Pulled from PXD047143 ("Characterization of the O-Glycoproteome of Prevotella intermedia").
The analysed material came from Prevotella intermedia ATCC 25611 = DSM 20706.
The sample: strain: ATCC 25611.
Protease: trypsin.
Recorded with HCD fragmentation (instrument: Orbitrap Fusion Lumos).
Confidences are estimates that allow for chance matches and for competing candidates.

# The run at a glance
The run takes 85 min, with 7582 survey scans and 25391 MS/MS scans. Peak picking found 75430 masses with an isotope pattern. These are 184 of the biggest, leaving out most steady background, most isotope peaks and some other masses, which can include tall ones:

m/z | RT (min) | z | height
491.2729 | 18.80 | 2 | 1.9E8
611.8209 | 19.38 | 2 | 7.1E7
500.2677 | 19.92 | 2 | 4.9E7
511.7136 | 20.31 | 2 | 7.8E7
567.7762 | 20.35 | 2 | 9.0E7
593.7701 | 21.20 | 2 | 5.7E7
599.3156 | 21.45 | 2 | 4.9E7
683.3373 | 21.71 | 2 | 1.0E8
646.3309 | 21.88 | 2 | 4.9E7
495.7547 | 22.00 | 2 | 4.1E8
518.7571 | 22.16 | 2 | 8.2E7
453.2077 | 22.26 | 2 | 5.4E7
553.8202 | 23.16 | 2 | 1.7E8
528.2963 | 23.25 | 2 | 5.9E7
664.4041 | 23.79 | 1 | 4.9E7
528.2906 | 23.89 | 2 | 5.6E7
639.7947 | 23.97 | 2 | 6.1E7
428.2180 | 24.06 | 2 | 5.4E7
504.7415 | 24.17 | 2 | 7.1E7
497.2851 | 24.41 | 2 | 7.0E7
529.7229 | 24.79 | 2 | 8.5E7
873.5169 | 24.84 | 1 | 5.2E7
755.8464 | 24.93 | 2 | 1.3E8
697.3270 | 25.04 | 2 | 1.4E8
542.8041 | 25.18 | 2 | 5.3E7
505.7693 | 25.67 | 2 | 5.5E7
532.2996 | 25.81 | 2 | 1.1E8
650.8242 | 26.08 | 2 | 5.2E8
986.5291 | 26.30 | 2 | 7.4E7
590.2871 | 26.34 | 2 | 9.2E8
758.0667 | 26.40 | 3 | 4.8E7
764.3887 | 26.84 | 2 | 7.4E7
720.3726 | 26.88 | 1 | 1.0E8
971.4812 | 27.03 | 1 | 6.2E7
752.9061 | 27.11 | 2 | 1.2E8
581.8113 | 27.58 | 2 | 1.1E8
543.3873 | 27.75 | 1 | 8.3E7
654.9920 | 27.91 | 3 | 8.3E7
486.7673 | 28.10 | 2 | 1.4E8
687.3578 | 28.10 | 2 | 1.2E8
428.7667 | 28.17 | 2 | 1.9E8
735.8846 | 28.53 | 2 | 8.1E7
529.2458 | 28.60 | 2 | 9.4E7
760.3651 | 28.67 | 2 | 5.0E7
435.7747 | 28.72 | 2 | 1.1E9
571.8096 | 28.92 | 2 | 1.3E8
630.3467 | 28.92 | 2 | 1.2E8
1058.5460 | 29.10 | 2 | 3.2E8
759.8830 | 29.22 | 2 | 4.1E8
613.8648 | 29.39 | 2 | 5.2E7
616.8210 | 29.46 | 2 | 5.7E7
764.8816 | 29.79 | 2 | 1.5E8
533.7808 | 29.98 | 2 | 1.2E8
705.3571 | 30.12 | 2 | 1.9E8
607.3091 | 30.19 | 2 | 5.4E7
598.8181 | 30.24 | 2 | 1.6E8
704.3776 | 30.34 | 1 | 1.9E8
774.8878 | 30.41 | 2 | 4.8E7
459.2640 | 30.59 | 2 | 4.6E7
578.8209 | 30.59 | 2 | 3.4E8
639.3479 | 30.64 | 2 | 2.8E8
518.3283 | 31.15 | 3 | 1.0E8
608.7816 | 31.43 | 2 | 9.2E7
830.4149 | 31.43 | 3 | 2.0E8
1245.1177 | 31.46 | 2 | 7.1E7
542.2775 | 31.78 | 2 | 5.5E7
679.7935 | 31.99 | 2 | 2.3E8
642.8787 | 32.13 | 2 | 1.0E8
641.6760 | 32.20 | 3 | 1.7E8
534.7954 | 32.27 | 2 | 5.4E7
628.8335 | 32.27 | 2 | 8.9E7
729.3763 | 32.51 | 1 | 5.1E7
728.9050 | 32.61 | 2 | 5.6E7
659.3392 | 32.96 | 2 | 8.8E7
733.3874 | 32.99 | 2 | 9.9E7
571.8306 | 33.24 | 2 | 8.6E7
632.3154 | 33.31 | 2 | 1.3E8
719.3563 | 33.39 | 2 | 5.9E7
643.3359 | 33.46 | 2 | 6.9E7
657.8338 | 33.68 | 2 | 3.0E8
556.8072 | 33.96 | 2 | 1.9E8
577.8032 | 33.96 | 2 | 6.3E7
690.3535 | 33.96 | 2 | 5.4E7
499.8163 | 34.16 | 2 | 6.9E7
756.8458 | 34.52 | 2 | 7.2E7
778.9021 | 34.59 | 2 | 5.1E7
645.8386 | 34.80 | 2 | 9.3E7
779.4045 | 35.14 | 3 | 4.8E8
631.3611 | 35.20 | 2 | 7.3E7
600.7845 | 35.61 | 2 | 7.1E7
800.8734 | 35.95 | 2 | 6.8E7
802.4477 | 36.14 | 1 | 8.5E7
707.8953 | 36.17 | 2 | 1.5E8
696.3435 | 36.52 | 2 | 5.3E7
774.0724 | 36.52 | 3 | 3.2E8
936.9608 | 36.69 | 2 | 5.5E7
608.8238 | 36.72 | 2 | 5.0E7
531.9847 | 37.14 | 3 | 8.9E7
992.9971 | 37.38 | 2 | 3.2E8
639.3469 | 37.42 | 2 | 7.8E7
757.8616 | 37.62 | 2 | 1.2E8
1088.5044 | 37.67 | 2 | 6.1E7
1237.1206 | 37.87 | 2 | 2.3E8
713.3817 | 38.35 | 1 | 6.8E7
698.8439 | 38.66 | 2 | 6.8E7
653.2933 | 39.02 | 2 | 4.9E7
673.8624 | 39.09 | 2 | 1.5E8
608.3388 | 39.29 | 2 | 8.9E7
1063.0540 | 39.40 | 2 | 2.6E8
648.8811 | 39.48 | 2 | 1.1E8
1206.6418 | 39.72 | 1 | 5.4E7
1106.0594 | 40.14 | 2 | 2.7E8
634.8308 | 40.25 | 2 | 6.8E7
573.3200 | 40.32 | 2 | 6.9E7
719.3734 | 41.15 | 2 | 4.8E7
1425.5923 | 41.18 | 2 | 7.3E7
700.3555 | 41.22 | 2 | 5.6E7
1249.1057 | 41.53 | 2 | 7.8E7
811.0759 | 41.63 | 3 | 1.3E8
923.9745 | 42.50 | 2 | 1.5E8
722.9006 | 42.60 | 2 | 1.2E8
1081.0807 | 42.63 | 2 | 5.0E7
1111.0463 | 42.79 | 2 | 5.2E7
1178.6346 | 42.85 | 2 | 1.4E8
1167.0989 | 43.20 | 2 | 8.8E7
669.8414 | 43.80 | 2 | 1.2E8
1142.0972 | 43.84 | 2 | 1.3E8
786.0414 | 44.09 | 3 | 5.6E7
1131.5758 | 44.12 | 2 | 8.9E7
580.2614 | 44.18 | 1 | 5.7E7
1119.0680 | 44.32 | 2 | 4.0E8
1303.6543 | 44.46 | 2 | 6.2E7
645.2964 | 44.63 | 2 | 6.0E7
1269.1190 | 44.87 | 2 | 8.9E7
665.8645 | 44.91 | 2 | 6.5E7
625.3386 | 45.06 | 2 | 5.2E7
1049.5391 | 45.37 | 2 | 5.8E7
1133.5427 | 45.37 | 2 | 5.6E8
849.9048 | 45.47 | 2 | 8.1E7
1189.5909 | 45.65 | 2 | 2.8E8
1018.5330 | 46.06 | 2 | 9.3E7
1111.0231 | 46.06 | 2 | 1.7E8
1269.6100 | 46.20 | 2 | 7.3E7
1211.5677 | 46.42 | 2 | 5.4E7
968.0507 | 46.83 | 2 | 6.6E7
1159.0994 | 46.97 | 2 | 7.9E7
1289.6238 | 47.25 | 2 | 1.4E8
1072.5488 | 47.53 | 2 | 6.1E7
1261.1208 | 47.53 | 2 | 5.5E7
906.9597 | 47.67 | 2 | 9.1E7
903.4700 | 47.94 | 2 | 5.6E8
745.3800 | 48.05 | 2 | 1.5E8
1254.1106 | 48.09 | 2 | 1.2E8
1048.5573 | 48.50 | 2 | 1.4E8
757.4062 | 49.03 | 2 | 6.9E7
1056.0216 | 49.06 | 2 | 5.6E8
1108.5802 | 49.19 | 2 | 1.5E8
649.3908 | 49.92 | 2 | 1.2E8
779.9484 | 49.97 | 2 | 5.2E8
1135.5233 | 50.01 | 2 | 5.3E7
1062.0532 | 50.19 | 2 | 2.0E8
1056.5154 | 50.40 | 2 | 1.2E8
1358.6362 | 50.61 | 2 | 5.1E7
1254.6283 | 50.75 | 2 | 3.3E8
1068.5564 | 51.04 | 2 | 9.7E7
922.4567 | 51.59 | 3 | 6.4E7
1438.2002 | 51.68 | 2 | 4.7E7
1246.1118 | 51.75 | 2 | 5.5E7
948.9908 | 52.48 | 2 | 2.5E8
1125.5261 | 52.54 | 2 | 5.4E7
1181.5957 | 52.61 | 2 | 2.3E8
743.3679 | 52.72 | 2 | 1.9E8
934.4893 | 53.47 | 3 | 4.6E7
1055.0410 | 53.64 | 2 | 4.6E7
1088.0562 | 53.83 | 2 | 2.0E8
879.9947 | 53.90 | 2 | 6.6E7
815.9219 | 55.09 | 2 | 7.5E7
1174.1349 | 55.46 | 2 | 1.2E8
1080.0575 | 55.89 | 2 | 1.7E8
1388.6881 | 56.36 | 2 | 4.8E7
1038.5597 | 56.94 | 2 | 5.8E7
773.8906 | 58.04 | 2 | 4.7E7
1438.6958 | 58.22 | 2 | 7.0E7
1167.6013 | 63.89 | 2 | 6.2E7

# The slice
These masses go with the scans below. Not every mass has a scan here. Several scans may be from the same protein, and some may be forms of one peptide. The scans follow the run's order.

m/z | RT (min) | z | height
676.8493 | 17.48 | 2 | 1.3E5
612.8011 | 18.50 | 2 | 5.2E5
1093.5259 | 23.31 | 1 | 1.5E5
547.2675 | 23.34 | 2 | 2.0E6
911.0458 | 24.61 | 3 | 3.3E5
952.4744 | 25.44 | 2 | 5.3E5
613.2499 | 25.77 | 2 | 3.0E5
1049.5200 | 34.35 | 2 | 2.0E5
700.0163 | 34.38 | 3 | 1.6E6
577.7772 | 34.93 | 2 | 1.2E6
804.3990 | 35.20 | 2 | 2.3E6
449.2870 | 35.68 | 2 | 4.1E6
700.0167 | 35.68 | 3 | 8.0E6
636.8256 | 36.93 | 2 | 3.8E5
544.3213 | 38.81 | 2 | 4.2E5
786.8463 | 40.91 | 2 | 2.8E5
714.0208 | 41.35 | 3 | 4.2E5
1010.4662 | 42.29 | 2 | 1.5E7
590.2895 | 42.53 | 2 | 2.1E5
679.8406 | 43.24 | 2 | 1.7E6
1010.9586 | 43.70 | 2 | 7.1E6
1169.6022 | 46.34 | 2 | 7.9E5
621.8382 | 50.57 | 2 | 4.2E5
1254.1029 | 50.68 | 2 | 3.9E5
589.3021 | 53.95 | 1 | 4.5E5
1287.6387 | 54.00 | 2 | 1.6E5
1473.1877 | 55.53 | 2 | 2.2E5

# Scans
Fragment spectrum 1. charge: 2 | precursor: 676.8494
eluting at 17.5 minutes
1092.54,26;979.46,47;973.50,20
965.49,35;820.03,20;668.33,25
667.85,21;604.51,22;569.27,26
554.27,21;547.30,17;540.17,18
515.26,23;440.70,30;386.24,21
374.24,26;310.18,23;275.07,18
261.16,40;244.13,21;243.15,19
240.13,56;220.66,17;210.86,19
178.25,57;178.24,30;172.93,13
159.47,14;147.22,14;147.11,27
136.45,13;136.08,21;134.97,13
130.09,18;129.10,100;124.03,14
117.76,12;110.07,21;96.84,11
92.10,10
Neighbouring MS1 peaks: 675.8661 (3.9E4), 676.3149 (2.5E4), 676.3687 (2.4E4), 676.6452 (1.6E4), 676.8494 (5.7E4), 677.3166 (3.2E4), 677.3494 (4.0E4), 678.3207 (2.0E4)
Peak identities: y1 = 147.11, y2 = 261.16, y3 = 374.24, y9 = 973.50, b2 = 243.15, b8 2+ = 440.70, b9 = 979.46, b10 = 1092.54, y1-H2O = 129.10, y1-NH3 = 130.09, y2-NH3 = 244.13, precursor-H2O 2+ = 667.85, precursor-NH3 2+ = 668.33, H immonium = 110.07
Top hit: KNHEGANEVINK
Est. probability: 0.99
Other contenders: none found
Protein: Aspartokinase (PI172_1183, A0AAD1BIW1)

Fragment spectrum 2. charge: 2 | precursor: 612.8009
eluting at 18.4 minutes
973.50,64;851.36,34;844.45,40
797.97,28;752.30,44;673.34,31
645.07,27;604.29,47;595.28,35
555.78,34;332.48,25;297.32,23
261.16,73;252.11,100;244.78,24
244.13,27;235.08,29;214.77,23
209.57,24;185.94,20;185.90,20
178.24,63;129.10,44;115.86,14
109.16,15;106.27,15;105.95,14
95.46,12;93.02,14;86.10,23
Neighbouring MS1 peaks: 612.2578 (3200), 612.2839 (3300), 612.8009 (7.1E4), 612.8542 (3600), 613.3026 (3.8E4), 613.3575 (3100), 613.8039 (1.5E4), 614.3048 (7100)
Relative to scan 1, the neutral mass is about 128.10 Da lighter. The peaks in common include scan 1's y2 and y9. Shifted by that mass: that scan's b9 to 851.36 (b8 here).
Peak identities: y2 = 261.16, y8 = 844.45, y9 = 973.50, y10 2+ = 555.78, b2 = 252.11, b7 = 752.30, b8 = 851.36, y1-H2O = 129.10, y2-NH3 = 244.13, b2-NH3 = 235.08, precursor-NH3 2+ = 604.29, L/I immonium = 86.10
Top hit: NHEGANEVINK
Est. probability: 0.99
Other contenders: none found
Protein: Aspartokinase (PI172_1183, A0AAD1BIW1)

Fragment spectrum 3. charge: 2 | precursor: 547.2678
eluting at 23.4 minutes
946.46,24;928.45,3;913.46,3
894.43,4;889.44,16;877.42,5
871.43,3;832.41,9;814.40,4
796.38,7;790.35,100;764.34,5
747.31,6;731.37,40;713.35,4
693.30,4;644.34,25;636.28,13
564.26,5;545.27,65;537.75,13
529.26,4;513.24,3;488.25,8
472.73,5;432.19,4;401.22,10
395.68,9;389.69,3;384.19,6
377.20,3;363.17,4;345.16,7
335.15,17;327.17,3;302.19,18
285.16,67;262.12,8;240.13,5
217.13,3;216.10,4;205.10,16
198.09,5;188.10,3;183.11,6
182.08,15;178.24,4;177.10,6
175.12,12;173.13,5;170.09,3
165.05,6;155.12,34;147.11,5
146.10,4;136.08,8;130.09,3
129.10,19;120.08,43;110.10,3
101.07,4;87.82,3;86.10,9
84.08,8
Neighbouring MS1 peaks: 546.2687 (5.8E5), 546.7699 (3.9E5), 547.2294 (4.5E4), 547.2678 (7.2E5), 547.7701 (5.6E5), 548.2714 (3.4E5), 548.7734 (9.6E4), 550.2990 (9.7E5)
Peak identities: y1 = 175.12, y3 = 401.22, y4 = 488.25, y5 = 545.27, y6 = 644.34, y7 = 731.37, y8 = 832.41, y9 = 889.44, y10 = 946.46, b2 = 205.10, b3 = 262.12, b4 = 363.17, y3-NH3 = 384.19, y7-H2O = 713.35, y9-H2O = 871.43, y10-H2O = 928.45, b4-H2O = 345.16, b5-H2O = 432.19, a2 = 177.10, internal GGT-H2O = 198.09, internal GGT = 216.10, F immonium = 120.08
Top hit: FGGTSVGSPER
Est. probability: 0.99
Other contenders: none found
Protein: Aspartokinase (PI172_1183, A0AAD1BIW1)

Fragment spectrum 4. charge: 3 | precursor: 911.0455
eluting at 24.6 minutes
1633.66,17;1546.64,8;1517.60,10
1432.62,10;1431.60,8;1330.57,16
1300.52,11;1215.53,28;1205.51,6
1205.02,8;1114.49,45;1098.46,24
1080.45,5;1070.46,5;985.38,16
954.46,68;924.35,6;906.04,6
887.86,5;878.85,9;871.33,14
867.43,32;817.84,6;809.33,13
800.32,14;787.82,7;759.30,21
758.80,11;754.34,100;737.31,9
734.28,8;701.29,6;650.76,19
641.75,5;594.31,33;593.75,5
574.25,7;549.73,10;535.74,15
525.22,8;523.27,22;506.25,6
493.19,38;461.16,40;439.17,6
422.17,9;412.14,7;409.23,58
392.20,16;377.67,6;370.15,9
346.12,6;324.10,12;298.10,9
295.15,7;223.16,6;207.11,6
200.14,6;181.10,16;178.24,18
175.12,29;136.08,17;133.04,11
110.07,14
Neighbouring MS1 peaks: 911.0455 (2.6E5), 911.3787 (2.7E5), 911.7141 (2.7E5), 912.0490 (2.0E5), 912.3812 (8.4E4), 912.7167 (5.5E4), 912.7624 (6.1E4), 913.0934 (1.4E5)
Peak identities: y1 = 175.12, y3 = 409.23, y4 = 523.27, y5 = 594.31, y6 = 754.34, y6 2+ = 377.67, y7 = 867.43, y8 = 954.46, y9 = 1114.49, y10 = 1215.53, y11 = 1330.57, y12 = 1431.60, y13 = 1546.64, y14 = 1633.66, b2 = 324.10, b3 = 461.16, b4 = 574.25, b5 = 734.28, b6 = 871.33, b7 = 985.38, b7 2+ = 493.19, b8 = 1098.46, b8 2+ = 549.73, b10 = 1300.52, b10 2+ = 650.76, b11 2+ = 701.29, b12 2+ = 758.80, b13 2+ = 809.33, y2-NH3 = 295.15, y3-NH3 = 392.20, y4-NH3 = 506.25, y6-NH3 = 737.31, b8-H2O = 1080.45, b10-H2O 2+ = 641.75, b13-H2O 2+ = 800.32, b15-NH3 2+ = 924.35, a8 = 1070.46, internal C(+57.02)H = 298.10, internal C(+57.02)AN = 346.12, internal C(+57.02)HN = 412.14, internal IC(+57.02)HN = 525.22, H immonium = 110.07, C(cam) immonium = 133.04, Y immonium = 136.08
Top hit: YC(+57.02)HIC(+57.02)HNISDTDTC(+57.02)SIC(+57.02)ANPHR
Est. probability: 0.99
Other contenders: none found
Protein: Recombination protein RecR (recR, A0A0S3UHM8)

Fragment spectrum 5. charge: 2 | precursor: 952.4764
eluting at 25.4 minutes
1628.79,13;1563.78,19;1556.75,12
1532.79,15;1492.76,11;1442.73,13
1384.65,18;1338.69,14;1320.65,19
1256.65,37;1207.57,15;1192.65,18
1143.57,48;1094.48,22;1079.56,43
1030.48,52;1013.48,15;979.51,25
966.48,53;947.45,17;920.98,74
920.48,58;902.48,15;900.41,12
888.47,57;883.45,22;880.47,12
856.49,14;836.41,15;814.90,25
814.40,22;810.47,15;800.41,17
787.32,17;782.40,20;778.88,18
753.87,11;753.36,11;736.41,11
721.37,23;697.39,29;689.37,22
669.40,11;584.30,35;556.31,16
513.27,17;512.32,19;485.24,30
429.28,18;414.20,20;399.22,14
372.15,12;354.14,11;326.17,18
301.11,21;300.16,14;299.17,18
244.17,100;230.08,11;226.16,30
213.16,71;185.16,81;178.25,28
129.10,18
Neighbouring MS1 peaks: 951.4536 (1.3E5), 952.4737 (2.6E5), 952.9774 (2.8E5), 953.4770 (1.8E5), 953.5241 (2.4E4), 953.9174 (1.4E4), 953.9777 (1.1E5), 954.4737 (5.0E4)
Peak identities: y2 = 244.17, y4 = 429.28, y7 = 800.41, y9 = 1094.48, y10 = 1207.57, y11 = 1320.65, y14 2+ = 753.36, b2 = 213.16, b4 = 399.22, b6 = 513.27, b7 = 584.30, b8 = 697.39, b9 = 810.47, y1-H2O = 129.10, y2-H2O = 226.16, y5-CH4SO = 512.32, y7-CH4SO = 736.41, y7-H2O = 782.40, y9-CH4SO = 1030.48, y10-CH4SO = 1143.57, y11-CH4SO = 1256.65, y14-CH4SO 2+ = 721.37, y15-CH4SO = 1556.75, a2 = 185.16, a7 = 556.31, a8 = 669.40, precursor-CH4SO 2+ = 920.48, internal DGG = 230.08, internal GGAL = 299.17, internal LAD = 300.16, internal ADGG = 301.11, y14 2+ M+1 = 753.87, precursor-CH4SO 2+ M+1 = 920.98
Top hit: VLADGGALIMM(+31.99)SHM(+15.99)GKPK
Est. probability: 0.70
Other contenders: VLADGGALIM(+15.99)MSHM(+31.99)GKPK [0.15]
Protein: Phosphoglycerate kinase (pgk, A0A2D3L615), if the peptide is right

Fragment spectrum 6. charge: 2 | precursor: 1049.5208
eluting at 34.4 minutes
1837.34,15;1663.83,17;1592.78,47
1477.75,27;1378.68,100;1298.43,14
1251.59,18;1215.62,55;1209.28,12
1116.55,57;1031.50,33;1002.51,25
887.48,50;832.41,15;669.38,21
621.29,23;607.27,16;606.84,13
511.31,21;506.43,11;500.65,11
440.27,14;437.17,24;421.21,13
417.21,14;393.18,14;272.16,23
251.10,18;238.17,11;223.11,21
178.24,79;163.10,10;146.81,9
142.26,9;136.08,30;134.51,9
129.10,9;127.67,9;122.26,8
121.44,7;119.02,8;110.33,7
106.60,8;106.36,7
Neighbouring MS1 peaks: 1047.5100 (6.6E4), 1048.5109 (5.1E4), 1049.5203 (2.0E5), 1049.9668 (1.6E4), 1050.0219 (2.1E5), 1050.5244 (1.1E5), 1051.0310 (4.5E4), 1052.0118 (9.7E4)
Peak identities: y3 = 440.27, y4 = 511.31, y6 = 669.38, y8 = 887.48, y9 = 1002.51, y10 = 1116.55, y11 = 1215.62, y12 = 1378.68, y13 = 1477.75, y14 = 1592.78, y15 = 1663.83, y15 2+ = 832.41, b3 = 272.16, b6 = 621.29, y1-H2O = 129.10, b4-H2O = 417.21, internal SY-CO = 223.11, internal SY = 251.10, internal ASYA = 393.18, internal SYAD = 437.17, Y immonium = 136.08
Top hit: LASYADVYVNDAFGTAHRK
Est. probability: 0.99
Other contenders: none found
Protein: Phosphoglycerate kinase (pgk, A0A2D3L615)

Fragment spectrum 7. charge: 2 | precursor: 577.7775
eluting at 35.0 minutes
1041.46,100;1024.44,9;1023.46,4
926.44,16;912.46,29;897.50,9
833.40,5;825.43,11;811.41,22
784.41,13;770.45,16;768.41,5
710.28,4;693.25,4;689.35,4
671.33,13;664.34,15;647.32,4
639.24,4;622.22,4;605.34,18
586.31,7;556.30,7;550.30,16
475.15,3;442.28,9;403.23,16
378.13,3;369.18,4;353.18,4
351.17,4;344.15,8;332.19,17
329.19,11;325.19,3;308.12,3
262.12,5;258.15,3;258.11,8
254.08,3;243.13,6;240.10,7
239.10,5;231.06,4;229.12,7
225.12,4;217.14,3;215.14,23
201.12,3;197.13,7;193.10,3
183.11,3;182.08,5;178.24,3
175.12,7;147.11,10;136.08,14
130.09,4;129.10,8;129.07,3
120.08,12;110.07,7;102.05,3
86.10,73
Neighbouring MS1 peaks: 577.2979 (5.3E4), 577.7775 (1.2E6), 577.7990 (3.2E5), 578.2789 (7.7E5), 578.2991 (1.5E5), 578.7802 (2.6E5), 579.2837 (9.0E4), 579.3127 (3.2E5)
Peak identities: y1 = 147.11, y3 = 332.19, y4 = 403.23, y5 = 550.30, y6 = 664.34, y7 = 811.41, y8 = 926.44, y9 = 1041.46, b2 = 229.12, b3 = 344.15, y1-H2O = 129.10, y1-NH3 = 130.09, y2-NH3 = 258.15, y6-NH3 = 647.32, y9-H2O = 1023.46, y9-NH3 = 1024.44, a2 = 201.12, internal AG = 129.07, internal N(+0.98)D = 231.06, internal FN = 262.12, internal N(+0.98)DF = 378.13, L/I immonium = 86.10, F immonium = 120.08
Top hit: IN(+0.98)DFNFAGQK
Est. probability: 0.99
Other contenders: none found
Protein: Phosphoglycerate kinase (pgk, A0A2D3L615)

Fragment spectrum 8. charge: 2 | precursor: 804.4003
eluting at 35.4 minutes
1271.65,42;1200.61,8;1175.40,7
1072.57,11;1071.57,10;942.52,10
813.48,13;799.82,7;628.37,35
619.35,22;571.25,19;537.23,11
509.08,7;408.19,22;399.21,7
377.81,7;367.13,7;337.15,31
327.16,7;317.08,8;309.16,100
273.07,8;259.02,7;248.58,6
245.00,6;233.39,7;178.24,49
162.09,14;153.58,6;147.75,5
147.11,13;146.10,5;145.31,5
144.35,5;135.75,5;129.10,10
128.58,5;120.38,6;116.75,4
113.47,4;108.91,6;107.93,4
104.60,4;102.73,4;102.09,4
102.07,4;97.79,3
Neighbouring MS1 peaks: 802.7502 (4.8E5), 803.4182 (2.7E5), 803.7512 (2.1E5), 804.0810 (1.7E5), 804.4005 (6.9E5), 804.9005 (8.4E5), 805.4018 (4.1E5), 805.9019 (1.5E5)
Peak identities: y1 = 147.11, y6 = 628.37, y8 = 813.48, y9 = 942.52, y10 = 1071.57, y11 = 1200.61, y12 = 1271.65, b2 = 337.15, b3 = 408.19, b4 = 537.23, y1-H2O = 129.10, a1 = 146.10, a2 = 309.16
Top hit: (+26.02)-FYAEEEGKPVGVEK
Est. probability: 0.70
Other contenders: none found
Protein: Phosphoglycerate kinase (pgk, A0A2D3L615), if the peptide is right

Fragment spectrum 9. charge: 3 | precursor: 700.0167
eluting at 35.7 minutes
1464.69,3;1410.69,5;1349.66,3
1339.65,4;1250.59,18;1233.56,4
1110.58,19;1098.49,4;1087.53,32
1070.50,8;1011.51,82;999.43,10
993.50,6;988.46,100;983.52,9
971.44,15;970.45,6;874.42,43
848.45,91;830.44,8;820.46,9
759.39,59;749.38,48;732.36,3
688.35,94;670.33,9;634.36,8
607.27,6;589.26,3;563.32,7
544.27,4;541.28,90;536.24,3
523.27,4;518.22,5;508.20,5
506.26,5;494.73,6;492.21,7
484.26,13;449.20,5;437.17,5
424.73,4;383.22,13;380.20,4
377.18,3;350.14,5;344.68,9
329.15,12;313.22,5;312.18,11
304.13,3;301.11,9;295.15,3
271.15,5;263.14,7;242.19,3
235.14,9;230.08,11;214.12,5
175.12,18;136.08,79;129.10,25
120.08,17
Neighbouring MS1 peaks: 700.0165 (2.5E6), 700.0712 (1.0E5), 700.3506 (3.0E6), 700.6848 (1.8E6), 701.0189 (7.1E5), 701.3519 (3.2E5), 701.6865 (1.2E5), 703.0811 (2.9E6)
Peak identities: y1 = 175.12, y2 = 312.18, y3 = 383.22, y4 = 484.26, y5 = 541.28, y5 2+ = 271.15, y6 = 688.35, y6 2+ = 344.68, y7 = 759.39, y7 2+ = 380.20, y8 = 874.42, y9 = 988.46, y9 2+ = 494.73, y10 = 1087.53, y10 2+ = 544.27, y11 = 1250.59, y12 = 1349.66, y13 = 1464.69, b2 = 242.19, b3 = 313.22, b5 = 563.32, b6 = 634.36, b7 = 749.38, b8 = 848.45, b8 2+ = 424.73, b9 = 1011.51, b9 2+ = 506.26, b10 = 1110.58, b12 = 1339.65, b12 2+ = 670.33, b13 = 1410.69, y2-NH3 = 295.15, y5-H2O = 523.27, y9-H2O = 970.45, y9-NH3 = 971.44, y10-NH3 = 1070.50, y11-NH3 = 1233.56, b7-NH3 = 732.36, b8-H2O = 830.44, b9-H2O = 993.50, a8 = 820.46, a9 = 983.52, internal VN = 214.12, internal ND = 230.08, internal VY-CO = 235.14, internal VY = 263.14, internal NDA = 301.11, internal VND = 329.15, internal YAD = 350.14, internal YVN = 377.18, internal SYAD = 437.17, internal YADV = 449.20, internal YVND = 492.21, F immonium = 120.08, Y immonium = 136.08
Top hit: KLASYADVYVNDAFGTAHR
Est. probability: 0.99
Other contenders: none found
Protein: Phosphoglycerate kinase (pgk, A0A2D3L615)

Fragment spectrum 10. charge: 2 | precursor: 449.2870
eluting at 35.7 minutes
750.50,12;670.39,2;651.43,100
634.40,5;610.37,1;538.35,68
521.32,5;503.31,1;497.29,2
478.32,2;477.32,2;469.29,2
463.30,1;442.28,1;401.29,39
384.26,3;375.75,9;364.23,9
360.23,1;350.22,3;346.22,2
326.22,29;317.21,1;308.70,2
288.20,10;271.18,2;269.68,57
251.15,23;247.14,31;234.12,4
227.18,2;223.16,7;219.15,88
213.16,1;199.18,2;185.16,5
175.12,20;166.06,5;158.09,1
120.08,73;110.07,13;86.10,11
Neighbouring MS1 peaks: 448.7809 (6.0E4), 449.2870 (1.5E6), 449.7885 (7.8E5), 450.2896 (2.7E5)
Peak identities: y1 = 175.12, y2 = 288.20, y3 = 401.29, y4 = 538.35, y4 2+ = 269.68, y5 = 651.43, y5 2+ = 326.22, y6 = 750.50, y6 2+ = 375.75, b2 = 247.14, b3 = 360.23, b4 = 497.29, b5 = 610.37, y1-NH3 = 158.09, y2-NH3 = 271.18, y3-NH3 = 384.26, y4-NH3 = 521.32, y5-NH3 = 634.40, a2 = 219.15, a4 = 469.29, internal VL-CO = 185.16, internal LL-CO = 199.18, internal VL = 213.16, internal LH-CO = 223.16, internal LL = 227.18, internal LH = 251.15, internal VLH = 350.22, internal LHL = 364.23, internal VLHL = 463.30, internal LHLL = 477.32, L/I immonium = 86.10, H immonium = 110.07, F immonium = 120.08
Top hit: FVLHLLR
Est. probability: 0.99
Other contenders: none found
Protein: Recombination protein RecR (recR, A0A0S3UHM8)

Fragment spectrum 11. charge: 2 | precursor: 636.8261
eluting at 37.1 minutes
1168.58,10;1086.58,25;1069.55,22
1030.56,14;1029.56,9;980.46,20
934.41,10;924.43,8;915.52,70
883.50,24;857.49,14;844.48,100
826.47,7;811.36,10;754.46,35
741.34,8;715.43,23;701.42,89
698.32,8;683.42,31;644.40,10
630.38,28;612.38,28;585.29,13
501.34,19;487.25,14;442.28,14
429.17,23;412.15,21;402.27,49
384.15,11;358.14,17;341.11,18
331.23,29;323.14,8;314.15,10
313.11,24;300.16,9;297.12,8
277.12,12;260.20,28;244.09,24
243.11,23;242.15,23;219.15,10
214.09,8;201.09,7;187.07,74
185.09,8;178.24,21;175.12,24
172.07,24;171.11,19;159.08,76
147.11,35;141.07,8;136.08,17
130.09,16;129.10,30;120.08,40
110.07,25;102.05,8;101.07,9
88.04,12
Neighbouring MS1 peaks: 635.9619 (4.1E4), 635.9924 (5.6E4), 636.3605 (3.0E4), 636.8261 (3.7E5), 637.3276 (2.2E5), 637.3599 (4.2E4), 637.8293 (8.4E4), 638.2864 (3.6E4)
Peak identities: y1 = 147.11, y2 = 260.20, y3 = 331.23, y4 = 402.27, y5 = 501.34, y6 = 630.38, y7 = 701.42, y8 = 844.48, y9 = 915.52, y10 = 1029.56, y11 = 1086.58, b2 = 187.07, b3 = 244.09, b4 = 358.14, b5 = 429.17, y1-H2O = 129.10, y1-NH3 = 130.09, y8-H2O = 826.47, y11-NH3 = 1069.55, b4-NH3 = 341.11, b5-NH3 = 412.15, a1 = 88.04, a2 = 159.08, internal VA = 171.11, internal GN = 172.07, internal AE = 201.09, internal VAA = 242.15, internal AGN = 243.11, internal AEV = 300.16, internal AGNA = 314.15, E immonium = 102.05
Top hit: DAGNAE(+14.02)AEVAALK
Est. probability: 0.70
Other contenders: DAGNAEAE(+14.02)VAALK [0.15]
Protein: Phosphoglycerate kinase (pgk, A0A2D3L615)

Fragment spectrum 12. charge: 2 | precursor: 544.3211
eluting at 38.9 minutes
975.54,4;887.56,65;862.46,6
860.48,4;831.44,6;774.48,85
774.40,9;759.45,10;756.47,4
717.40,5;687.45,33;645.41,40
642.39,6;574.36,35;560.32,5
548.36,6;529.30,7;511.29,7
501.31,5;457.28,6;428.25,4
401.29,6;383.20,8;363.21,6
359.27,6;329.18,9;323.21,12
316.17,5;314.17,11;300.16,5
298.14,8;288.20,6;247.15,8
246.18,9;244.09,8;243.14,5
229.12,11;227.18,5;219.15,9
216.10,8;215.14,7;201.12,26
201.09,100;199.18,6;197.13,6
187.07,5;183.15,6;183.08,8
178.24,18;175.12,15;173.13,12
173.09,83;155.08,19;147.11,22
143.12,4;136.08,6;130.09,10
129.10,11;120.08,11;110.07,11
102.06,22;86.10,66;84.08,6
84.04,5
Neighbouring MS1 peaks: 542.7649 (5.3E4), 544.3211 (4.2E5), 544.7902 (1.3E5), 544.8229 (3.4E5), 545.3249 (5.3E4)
Peak identities: y1 = 147.11, y2 = 246.18, y3 = 359.27, y5 = 574.36, y6 = 687.45, y7 = 774.48, y8 = 887.56, b2 = 201.09, b3 = 314.17, y1-H2O = 129.10, y1-NH3 = 130.09, y7-H2O = 756.47, b2-H2O = 183.08, b4-H2O = 383.20, a2 = 173.09, internal LS-CO = 173.13, internal LS = 201.12, internal EL-CO = 215.14, internal SQ = 216.10, internal EL = 243.14, internal LSQ = 329.18, internal SQIV = 428.25, E-H2O immonium = 84.04, K-NH3 immonium = 84.08, L/I immonium = 86.10, E immonium = 102.06
Top hit: AELSLSQIVK
Est. probability: 0.99
Other contenders: none found
Protein: Phosphoglycerate kinase (pgk, A0A2D3L615)

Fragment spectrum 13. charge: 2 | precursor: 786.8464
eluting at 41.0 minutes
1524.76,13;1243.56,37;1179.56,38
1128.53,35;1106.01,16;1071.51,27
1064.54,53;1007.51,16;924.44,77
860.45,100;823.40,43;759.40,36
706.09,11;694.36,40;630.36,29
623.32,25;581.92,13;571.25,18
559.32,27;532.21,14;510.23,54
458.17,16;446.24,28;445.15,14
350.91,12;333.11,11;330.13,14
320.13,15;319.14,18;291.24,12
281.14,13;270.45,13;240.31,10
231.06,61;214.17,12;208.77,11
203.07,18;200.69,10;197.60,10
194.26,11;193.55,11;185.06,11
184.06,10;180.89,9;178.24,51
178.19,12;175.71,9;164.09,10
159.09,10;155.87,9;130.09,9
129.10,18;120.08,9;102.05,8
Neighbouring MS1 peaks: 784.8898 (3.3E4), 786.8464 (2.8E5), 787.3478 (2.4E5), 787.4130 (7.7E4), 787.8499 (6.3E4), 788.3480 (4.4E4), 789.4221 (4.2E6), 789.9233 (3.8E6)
Peak identities: y4 = 510.23, y5 = 623.32, y6 = 694.36, y7 = 823.40, y8 = 924.44, y9 = 1071.51, y10 = 1128.53, y11 = 1243.56, b2 = 231.06, b3 = 330.13, b4 = 445.15, y4-CH4SO = 446.24, y5-CH4SO = 559.32, y6-CH4SO = 630.36, y7-CH4SO = 759.40, y8-CH4SO = 860.45, y9-CH4SO = 1007.51, y10-CH4SO = 1064.54, y11-CH4SO = 1179.56, a2 = 203.07, internal DGF = 320.13, E immonium = 102.05, F immonium = 120.08
Top hit: DDVDGFTEAISTM(+15.99)R
Est. probability: 0.99
Other contenders: none found
Protein: Recombination protein RecR (recR, A0A0S3UHM8)

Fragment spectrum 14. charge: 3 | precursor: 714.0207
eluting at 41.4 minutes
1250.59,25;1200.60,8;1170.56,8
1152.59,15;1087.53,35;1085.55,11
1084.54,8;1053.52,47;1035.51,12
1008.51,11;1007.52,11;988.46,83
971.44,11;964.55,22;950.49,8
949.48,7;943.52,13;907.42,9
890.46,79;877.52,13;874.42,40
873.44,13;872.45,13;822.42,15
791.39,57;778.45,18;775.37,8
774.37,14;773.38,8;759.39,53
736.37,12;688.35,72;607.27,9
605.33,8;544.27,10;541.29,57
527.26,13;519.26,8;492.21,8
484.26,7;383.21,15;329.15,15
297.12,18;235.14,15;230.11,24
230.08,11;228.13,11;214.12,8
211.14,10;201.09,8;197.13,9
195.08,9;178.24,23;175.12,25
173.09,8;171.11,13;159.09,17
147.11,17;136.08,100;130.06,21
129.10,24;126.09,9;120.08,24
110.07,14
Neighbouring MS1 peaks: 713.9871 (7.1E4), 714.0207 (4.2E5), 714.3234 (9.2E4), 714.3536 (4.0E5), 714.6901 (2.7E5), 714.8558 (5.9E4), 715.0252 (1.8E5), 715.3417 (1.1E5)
Compared with scan 9, this peptide measures about 42.01 Da heavier. Shared peaks include scan 9's y5, y6, y7, y8, y9, y10, y10 2+ and y11. Shifted by that mass, divided by the ion's charge: that scan's b5 to 605.33, b7 to 791.39, b8 to 890.46, b9 to 1053.52, b9 2+ to 527.26.
Peak identities: y1 = 175.12, y3 = 383.21, y4 = 484.26, y5 = 541.29, y6 = 688.35, y7 = 759.39, y8 = 874.42, y9 = 988.46, y10 = 1087.53, y10 2+ = 544.27, y11 = 1250.59, b1 = 171.11, b5 = 605.33, b7 = 791.39, b8 = 890.46, b9 = 1053.52, b9 2+ = 527.26, b10 = 1152.59, y9-NH3 = 971.44, b7-H2O = 773.38, b7-NH3 = 774.37, b8-H2O = 872.45, b8-NH3 = 873.44, b9-H2O = 1035.51, internal TA = 173.09, internal VN = 214.12, internal ND = 230.08, internal GTA = 230.11, internal VND = 329.15, internal YVND = 492.21, H immonium = 110.07, F immonium = 120.08, Y immonium = 136.08
Top hit: (+42.01)-KLASYADVYVNDAFGTAHR
Est. probability: 0.70
Other contenders: none found
Protein: Phosphoglycerate kinase (pgk, A0A2D3L615), if the peptide is right

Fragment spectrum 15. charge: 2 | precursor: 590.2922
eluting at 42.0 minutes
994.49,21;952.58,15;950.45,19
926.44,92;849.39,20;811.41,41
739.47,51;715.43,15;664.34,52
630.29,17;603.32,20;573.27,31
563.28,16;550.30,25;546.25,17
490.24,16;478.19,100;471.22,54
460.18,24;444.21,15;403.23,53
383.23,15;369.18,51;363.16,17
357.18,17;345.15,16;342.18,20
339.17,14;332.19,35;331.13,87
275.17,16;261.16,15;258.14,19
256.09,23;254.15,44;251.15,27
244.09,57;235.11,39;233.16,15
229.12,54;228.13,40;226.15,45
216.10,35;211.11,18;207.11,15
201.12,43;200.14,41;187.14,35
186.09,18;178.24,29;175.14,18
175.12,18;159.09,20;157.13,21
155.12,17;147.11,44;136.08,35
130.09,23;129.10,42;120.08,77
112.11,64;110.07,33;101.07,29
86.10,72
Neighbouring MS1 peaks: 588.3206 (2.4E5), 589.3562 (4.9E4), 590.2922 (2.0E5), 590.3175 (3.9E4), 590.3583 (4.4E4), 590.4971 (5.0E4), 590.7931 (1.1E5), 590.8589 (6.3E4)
Against scan 7, the neutral mass is about 25.03 Da heavier. Recurring here: scan 7's y1, y3, y4, y5, y6, y7 and y8. Shifted by that mass: scan 7's b2 to 254.15, b3 to 369.18.
Peak identities: y1 = 147.11, y2 = 275.17, y3 = 332.19, y4 = 403.23, y5 = 550.30, y6 = 664.34, y7 = 811.41, y8 = 926.44, b2 = 254.15, b3 = 369.18, b5 = 630.29, y1-H2O = 129.10, y1-NH3 = 130.09, y2-NH3 = 258.14, a1 = 112.11, a2 = 226.15, L/I immonium = 86.10, Q immonium = 101.07, F immonium = 120.08
Top hit: (+26.02)-INDFNFAGQK
Est. probability: 0.90
Other contenders: none found
Protein: Phosphoglycerate kinase (pgk, A0A2D3L615)

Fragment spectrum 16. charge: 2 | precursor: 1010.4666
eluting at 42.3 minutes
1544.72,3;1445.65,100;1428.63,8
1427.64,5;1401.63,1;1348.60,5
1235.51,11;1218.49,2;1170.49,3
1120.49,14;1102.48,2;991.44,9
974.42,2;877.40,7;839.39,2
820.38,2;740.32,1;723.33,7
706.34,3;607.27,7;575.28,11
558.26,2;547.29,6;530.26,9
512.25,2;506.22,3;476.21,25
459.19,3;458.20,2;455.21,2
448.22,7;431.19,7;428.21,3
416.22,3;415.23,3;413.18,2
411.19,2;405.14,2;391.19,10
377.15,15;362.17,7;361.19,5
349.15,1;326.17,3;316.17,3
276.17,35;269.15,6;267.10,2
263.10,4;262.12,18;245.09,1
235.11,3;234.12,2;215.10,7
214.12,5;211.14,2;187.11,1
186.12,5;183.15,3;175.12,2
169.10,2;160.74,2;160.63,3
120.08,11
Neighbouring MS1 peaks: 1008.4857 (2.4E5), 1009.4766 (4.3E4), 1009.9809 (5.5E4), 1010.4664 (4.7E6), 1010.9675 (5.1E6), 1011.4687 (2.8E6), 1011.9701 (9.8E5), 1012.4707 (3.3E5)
Peak identities: y1 = 175.12, y2 = 276.17, y3 = 391.19, y4 = 506.22, y5 = 607.27, y6 = 706.34, y7 = 820.38, y8 = 877.40, y9 = 991.44, y10 = 1120.49, y11 = 1235.51, y12 = 1348.60, y13 = 1445.65, y13 2+ = 723.33, y14 = 1544.72, b2 = 215.10, b3 = 362.17, b4 = 476.21, b5 = 575.28, y9-NH3 = 974.42, y10-H2O = 1102.48, y11-NH3 = 1218.49, y13-H2O = 1427.64, y13-NH3 = 1428.63, b4-H2O = 458.20, b4-NH3 = 459.19, b5-NH3 = 558.26, a2 = 187.11, a4 = 448.22, a5 = 547.29, internal PL-CO = 183.15, internal NV-CO = 186.12, internal PL = 211.14, internal NV = 214.12, internal FN-CO = 234.12, internal DF-CO = 235.11, internal FN = 262.12, internal DF = 263.10, internal PLD = 326.17, internal FNV = 361.19, internal DFN = 377.15, internal PLDE = 455.21, F immonium = 120.08
Top hit: VDFNVPLDENGNVTDDTR
Est. probability: 0.99
Other contenders: none found
Protein: Phosphoglycerate kinase (pgk, A0A2D3L615)

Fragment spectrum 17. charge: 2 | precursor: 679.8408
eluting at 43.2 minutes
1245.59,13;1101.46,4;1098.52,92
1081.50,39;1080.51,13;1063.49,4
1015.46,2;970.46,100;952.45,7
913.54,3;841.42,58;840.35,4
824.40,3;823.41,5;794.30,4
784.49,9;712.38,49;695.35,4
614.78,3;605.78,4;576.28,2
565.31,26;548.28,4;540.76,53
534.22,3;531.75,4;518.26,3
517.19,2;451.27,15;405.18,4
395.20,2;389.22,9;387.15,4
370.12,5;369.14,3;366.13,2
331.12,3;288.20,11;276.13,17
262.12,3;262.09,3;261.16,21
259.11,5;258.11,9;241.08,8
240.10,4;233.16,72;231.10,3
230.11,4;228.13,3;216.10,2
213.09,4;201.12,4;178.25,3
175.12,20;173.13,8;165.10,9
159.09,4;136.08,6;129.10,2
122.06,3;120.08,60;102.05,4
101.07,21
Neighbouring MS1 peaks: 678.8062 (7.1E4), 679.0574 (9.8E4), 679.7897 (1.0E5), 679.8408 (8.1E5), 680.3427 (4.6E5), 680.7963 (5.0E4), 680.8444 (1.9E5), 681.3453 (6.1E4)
Peak identities: y1 = 175.12, y2 = 288.20, y3 = 451.27, y4 = 565.31, y5 = 712.38, y6 = 841.42, y7 = 970.46, y8 = 1098.52, y9 = 1245.59, b2 = 261.16, b3 = 389.22, b4 = 518.26, y4-NH3 = 548.28, y5-NH3 = 695.35, y6-H2O = 823.41, y6-NH3 = 824.40, y7-H2O = 952.45, y8-H2O = 1080.51, y8-NH3 = 1081.50, y8-H2O 2+ = 540.76, y9-NH3 2+ = 614.78, a2 = 233.16, internal QE-CO = 230.11, internal QE-H2O = 240.10, internal QE = 258.11, internal FN = 262.12, internal FQ = 276.13, internal QEE-H2O = 369.14, internal QEE = 387.15, internal FQE = 405.18, internal FQEE = 534.22, Q immonium = 101.07, E immonium = 102.05, F immonium = 120.08, Y immonium = 136.08
Top hit: LFQEEFNYLR
Est. probability: 0.99
Other contenders: none found
Protein: Aspartokinase (PI172_1183, A0AAD1BIW1)

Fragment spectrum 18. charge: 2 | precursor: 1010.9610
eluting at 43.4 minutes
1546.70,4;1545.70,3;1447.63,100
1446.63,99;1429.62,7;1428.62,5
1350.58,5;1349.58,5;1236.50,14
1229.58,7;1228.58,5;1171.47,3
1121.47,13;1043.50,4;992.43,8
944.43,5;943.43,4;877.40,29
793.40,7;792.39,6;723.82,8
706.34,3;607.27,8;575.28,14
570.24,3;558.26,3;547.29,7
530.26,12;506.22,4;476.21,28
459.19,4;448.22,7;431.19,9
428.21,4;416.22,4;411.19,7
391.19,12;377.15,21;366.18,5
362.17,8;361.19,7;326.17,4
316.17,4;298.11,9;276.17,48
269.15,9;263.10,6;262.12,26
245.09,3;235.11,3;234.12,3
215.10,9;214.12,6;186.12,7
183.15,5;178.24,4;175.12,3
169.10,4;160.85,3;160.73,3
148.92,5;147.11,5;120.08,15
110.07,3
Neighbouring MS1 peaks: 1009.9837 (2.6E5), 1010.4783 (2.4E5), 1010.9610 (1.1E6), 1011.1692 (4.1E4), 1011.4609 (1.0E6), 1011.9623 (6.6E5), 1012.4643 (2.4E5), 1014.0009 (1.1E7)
Against scan 16, this peptide measures about 0.99 Da heavier. Shared peaks include that scan's b5, y1, y2, y3, y4, y5, y6 and y8. Moved by the same mass: that scan's y9 to 992.43, y10 to 1121.47, y11 to 1236.50, y12 to 1349.58, y13 to 1446.63.
Peak identities: y1 = 175.12, y2 = 276.17, y3 = 391.19, y4 = 506.22, y5 = 607.27, y6 = 706.34, y8 = 877.40, y9 = 992.43, y10 = 1121.47, y11 = 1236.50, y12 = 1349.58, y13 = 1446.63, y13 2+ = 723.82, y14 = 1545.70, b2 = 215.10, b3 = 362.17, b4 = 476.21, b5 = 575.28, y13-H2O = 1428.62, y13-NH3 = 1429.62, b4-NH3 = 459.19, b5-NH3 = 558.26, a4 = 448.22, a5 = 547.29, internal NV-CO = 186.12, internal NV = 214.12, internal FN-CO = 234.12, internal DF-CO = 235.11, internal FN = 262.12, internal DF = 263.10, internal PLD = 326.17, internal FNV = 361.19, internal DFN = 377.15, internal PLDEN(+0.98) = 570.24, F immonium = 120.08, y12 M+1 = 1350.58, y13 M+1 = 1447.63, y14 M+1 = 1546.70
Top hit: VDFNVPLDEN(+0.98)GNVTDDTR
Est. probability: 0.99
Other contenders: none found
Protein: Phosphoglycerate kinase (pgk, A0A2D3L615)

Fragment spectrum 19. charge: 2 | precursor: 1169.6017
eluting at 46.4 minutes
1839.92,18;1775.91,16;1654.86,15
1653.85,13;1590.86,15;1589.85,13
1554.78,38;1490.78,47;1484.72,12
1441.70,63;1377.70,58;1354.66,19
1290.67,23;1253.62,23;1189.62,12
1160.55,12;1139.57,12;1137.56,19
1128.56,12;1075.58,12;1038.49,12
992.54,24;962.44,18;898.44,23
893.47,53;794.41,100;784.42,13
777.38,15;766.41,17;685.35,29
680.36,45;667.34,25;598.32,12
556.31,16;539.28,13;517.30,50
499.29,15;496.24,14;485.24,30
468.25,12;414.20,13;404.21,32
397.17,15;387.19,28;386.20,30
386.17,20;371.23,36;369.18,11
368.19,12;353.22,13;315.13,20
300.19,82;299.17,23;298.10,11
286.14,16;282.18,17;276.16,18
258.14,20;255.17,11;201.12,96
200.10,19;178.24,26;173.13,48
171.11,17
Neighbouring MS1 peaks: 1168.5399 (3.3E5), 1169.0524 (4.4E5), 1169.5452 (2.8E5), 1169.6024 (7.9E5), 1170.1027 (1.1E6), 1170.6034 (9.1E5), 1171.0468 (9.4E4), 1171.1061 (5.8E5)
Peak identities: y2 = 276.16, y3 = 404.21, y4 = 517.30, y5 = 680.36, y6 = 794.41, y7 = 893.47, y8 = 992.54, y9 = 1139.57, y10 = 1253.62, y11 = 1354.66, y12 = 1441.70, y13 = 1554.78, y14 = 1653.85, y16 = 1839.92, b2 = 201.12, b3 = 300.19, b4 = 371.23, b5 = 499.29, b6 = 556.31, b7 = 685.35, b8 = 784.42, y2-H2O = 258.14, y3-H2O = 386.20, y3-NH3 = 387.19, y6-NH3 = 777.38, y9-CH4SO = 1075.58, y10-CH4SO = 1189.62, y11-CH4SO = 1290.67, y12-CH4SO = 1377.70, y13-CH4SO = 1490.78, y14-CH4SO = 1589.85, y16-CH4SO = 1775.91, b3-H2O = 282.18, b4-H2O = 353.22, b6-NH3 = 539.28, b7-H2O = 667.34, b8-H2O = 766.41, a2 = 173.13, internal VA = 171.11, internal AQ = 200.10, internal GEV = 286.14, internal VAQ = 299.17, internal QGE = 315.13, internal AQGE = 386.17, internal QGEV = 414.20, y14-CH4SO M+1 = 1590.86, y14 M+1 = 1654.86
Top hit: SIVAQGEVLSTNM(+15.99)VVNYLQEK
Est. probability: 0.99
Other contenders: none found
Protein: Aspartokinase (PI172_1183, A0AAD1BIW1)

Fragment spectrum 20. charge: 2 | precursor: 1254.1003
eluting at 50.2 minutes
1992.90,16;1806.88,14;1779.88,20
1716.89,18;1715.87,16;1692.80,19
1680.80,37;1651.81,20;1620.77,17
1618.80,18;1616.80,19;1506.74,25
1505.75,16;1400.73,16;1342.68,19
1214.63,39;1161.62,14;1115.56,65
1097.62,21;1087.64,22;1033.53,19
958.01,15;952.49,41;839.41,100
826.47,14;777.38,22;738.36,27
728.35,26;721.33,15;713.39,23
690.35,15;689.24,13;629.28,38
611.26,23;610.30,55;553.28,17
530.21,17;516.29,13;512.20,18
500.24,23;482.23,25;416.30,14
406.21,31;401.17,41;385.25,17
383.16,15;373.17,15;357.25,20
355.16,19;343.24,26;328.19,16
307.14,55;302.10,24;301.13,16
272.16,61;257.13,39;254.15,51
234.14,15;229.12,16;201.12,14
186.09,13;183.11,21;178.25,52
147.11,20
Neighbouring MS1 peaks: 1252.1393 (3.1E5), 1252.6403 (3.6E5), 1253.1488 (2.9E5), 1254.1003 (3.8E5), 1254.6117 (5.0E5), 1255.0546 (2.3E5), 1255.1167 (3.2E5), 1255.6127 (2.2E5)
Peak identities: y1 = 147.11, y2 = 307.14, y3 = 406.21, y4 = 553.28, y5 = 610.30, y6 = 738.36, y7 = 839.41, y8 = 952.49, y9 = 1115.56, y10 = 1214.63, y11 = 1342.68, y12 = 1505.75, y13 = 1620.77, b2 = 201.12, b3 = 272.16, b4 = 385.25, b5 = 516.29, y6-NH3 = 721.33, b2-H2O = 183.11, b3-H2O = 254.15, a4 = 357.25, internal NA = 186.09, y12 M+1 = 1506.74
Top hit: LSAIMADNADYQVYITQGFVC(+57.02)K
Est. probability: 0.99
Other contenders: none found
Protein: Aspartokinase (PI172_1183, A0AAD1BIW1)

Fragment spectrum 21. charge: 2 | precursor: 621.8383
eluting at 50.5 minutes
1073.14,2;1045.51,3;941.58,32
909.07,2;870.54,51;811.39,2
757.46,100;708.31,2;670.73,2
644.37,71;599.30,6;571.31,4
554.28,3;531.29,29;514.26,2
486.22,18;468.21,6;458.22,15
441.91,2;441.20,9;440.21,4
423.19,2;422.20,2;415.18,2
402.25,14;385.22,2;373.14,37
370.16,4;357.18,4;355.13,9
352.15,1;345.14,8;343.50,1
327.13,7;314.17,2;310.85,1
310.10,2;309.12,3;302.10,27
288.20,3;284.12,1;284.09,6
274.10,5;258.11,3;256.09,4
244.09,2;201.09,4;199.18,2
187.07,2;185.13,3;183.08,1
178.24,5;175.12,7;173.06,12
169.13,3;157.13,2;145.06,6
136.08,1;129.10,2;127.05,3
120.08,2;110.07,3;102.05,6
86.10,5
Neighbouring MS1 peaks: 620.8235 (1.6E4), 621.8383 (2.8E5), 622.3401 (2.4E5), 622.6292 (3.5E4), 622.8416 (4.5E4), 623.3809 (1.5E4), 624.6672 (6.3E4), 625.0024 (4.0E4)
Peak identities: y1 = 175.12, y2 = 288.20, y3 = 402.25, y4 = 531.29, y5 = 644.37, y6 = 757.46, y7 = 870.54, y8 = 941.58, b2 = 173.06, b3 = 302.10, b4 = 373.14, b5 = 486.22, b6 = 599.30, y3-NH3 = 385.22, y4-NH3 = 514.26, b3-H2O = 284.09, b4-H2O = 355.13, b5-H2O = 468.21, a2 = 145.06, a3 = 274.10, a4 = 345.14, a5 = 458.22, a6 = 571.31, internal AL-CO = 157.13, internal EA-H2O = 183.08, internal AL = 185.13, internal GE = 187.07, internal EA = 201.09, internal EN = 244.09, internal GEA = 258.11, internal EAL = 314.17, internal LEN = 357.18, L/I immonium = 86.10, E immonium = 102.05
Top hit: N(+0.98)GEALLLENLR
Est. probability: 0.99
Other contenders: none found
Protein: Phosphoglycerate kinase (pgk, A0A2D3L615)

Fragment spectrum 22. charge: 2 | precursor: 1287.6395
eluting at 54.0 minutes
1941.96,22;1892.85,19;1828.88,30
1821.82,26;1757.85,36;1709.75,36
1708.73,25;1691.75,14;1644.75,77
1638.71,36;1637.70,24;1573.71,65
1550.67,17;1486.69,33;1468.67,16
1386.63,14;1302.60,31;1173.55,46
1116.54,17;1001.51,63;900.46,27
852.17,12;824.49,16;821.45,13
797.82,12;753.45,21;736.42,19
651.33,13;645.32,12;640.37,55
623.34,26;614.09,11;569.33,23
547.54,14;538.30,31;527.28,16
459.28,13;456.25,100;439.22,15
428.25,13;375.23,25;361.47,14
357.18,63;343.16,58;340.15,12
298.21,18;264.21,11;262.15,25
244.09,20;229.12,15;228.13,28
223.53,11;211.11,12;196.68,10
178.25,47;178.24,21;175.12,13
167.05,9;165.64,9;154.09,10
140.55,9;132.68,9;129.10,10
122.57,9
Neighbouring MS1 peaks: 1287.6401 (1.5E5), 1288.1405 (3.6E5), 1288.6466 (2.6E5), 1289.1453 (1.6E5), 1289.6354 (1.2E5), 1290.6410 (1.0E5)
Peak identities: y1 = 175.12, y2 = 262.15, y3 = 375.23, y4 = 538.30, y7 = 900.46, y8 = 1001.51, y9 = 1116.54, y10 = 1173.55, y11 = 1302.60, y13 = 1550.67, y14 = 1637.70, y15 = 1708.73, y16 = 1821.82, y17 = 1892.85, b2 = 228.13, b3 = 357.18, b4 = 456.25, b5 = 569.33, b7 = 753.45, y14-CH4SO = 1573.71, y15-CH4SO = 1644.75, y17-CH4SO = 1828.88, y18-CH4SO = 1941.96, b2-NH3 = 211.11, b3-NH3 = 340.15, b4-NH3 = 439.22, b7-NH3 = 736.42, b17-H2O = 1757.85, a4 = 428.25, internal EV = 229.12, internal NE = 244.09, internal ILA = 298.21, internal NEV = 343.16, y14 M+1 = 1638.71
Top hit: INEVILALASTM(+15.99)EGDTTNFYISR
Est. probability: 0.99
Other contenders: none found
Protein: Recombination protein RecR (recR, A0A0S3UHM8)

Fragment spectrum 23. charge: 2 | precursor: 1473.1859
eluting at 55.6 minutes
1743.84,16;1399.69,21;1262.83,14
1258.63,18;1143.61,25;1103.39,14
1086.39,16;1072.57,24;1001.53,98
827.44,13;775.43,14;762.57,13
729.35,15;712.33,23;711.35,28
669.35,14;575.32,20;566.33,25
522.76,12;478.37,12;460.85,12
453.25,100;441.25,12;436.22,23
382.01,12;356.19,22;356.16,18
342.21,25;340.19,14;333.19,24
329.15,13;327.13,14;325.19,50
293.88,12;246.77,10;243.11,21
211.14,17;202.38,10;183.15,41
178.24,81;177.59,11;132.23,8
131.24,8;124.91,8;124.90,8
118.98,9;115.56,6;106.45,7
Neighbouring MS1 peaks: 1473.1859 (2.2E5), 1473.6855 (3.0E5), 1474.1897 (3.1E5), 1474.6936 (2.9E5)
Peak identities: y2 = 333.19, y4 = 575.32, y6 = 775.43, y8 = 1001.53, y9 = 1072.57, y10 = 1143.61, y11 = 1258.63, b6 = 729.35, b3-H2O = 356.16, b6-H2O = 711.35, b6-NH3 = 712.33, internal PIN = 325.19, internal PND = 327.13, internal INQ = 356.19, internal PINQ = 453.25, internal PINQI = 566.33, internal PESLEI = 669.35
Top hit: EFPINQIPNDWEGM(+15.99)DAAPESLEIWK
Est. probability: 0.90
Other contenders: none found
Protein: a variant or close relative of Phosphoglycerate kinase (pgk, A0A2D3L615)

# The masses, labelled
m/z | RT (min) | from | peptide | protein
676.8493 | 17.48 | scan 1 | KNHEGANEVINK | Aspartokinase (A0AAD1BIW1)
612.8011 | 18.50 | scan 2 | NHEGANEVINK | Aspartokinase (A0AAD1BIW1)
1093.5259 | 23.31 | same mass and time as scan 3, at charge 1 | FGGTSVGSPER | Aspartokinase (A0AAD1BIW1)
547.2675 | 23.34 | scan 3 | FGGTSVGSPER | Aspartokinase (A0AAD1BIW1)
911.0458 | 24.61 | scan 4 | YC(+57.02)HIC(+57.02)HNISDTDTC(+57.02)SIC(+57.02)ANPHR | recR
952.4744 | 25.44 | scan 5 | VLADGGALIMM(+31.99)SHM(+15.99)GKPK (uncertain) | pgk, if the peptide is right
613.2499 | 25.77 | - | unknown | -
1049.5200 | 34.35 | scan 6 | LASYADVYVNDAFGTAHRK | pgk
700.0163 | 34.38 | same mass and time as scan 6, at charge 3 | LASYADVYVNDAFGTAHRK | pgk
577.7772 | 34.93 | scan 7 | IN(+0.98)DFNFAGQK | pgk
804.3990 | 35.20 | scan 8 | (+26.02)-FYAEEEGKPVGVEK (uncertain) | pgk, if the peptide is right
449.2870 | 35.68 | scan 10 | FVLHLLR | recR
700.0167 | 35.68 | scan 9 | KLASYADVYVNDAFGTAHR | pgk
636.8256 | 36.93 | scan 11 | DAGNAE(+14.02)AEVAALK (site uncertain) | pgk
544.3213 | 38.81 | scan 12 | AELSLSQIVK | pgk
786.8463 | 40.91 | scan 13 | DDVDGFTEAISTM(+15.99)R | recR
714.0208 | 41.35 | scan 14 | (+42.01)-KLASYADVYVNDAFGTAHR (uncertain) | pgk, if the peptide is right
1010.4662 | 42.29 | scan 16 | VDFNVPLDENGNVTDDTR | pgk
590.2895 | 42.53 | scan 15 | (+26.02)-INDFNFAGQK | pgk
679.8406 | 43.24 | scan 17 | LFQEEFNYLR | Aspartokinase (A0AAD1BIW1)
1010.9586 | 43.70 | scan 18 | VDFNVPLDEN(+0.98)GNVTDDTR | pgk
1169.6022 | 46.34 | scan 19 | SIVAQGEVLSTNM(+15.99)VVNYLQEK | Aspartokinase (A0AAD1BIW1)
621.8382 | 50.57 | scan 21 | N(+0.98)GEALLLENLR | pgk
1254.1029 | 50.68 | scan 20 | LSAIMADNADYQVYITQGFVC(+57.02)K | Aspartokinase (A0AAD1BIW1)
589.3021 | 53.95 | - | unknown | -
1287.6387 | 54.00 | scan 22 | INEVILALASTM(+15.99)EGDTTNFYISR | recR
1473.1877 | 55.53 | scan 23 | EFPINQIPNDWEGM(+15.99)DAAPESLEIWK | a variant or close relative of pgk

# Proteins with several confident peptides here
- Scans 1, 2, 3, 17, 19 and 20: 6 peptides of Aspartokinase (PI172_1183, A0AAD1BIW1). These scans cover residues 6-16, 55-66, 91-100, 114-134 and 164-185 of its 438 residues.
- Scans 4, 10, 13 and 22: 4 peptides of Recombination protein RecR (recR, A0A0S3UHM8). These scans cover residues 30-36, 40-53, 58-79 and 138-160 of its 202 residues.
- Scans 6, 7, 9, 11, 12, 15, 16, 18, 21 and 23: 8 peptides of Phosphoglycerate kinase (pgk, A0A2D3L615) or of its close relatives. Scans 5, 8 and 14 may belong here too.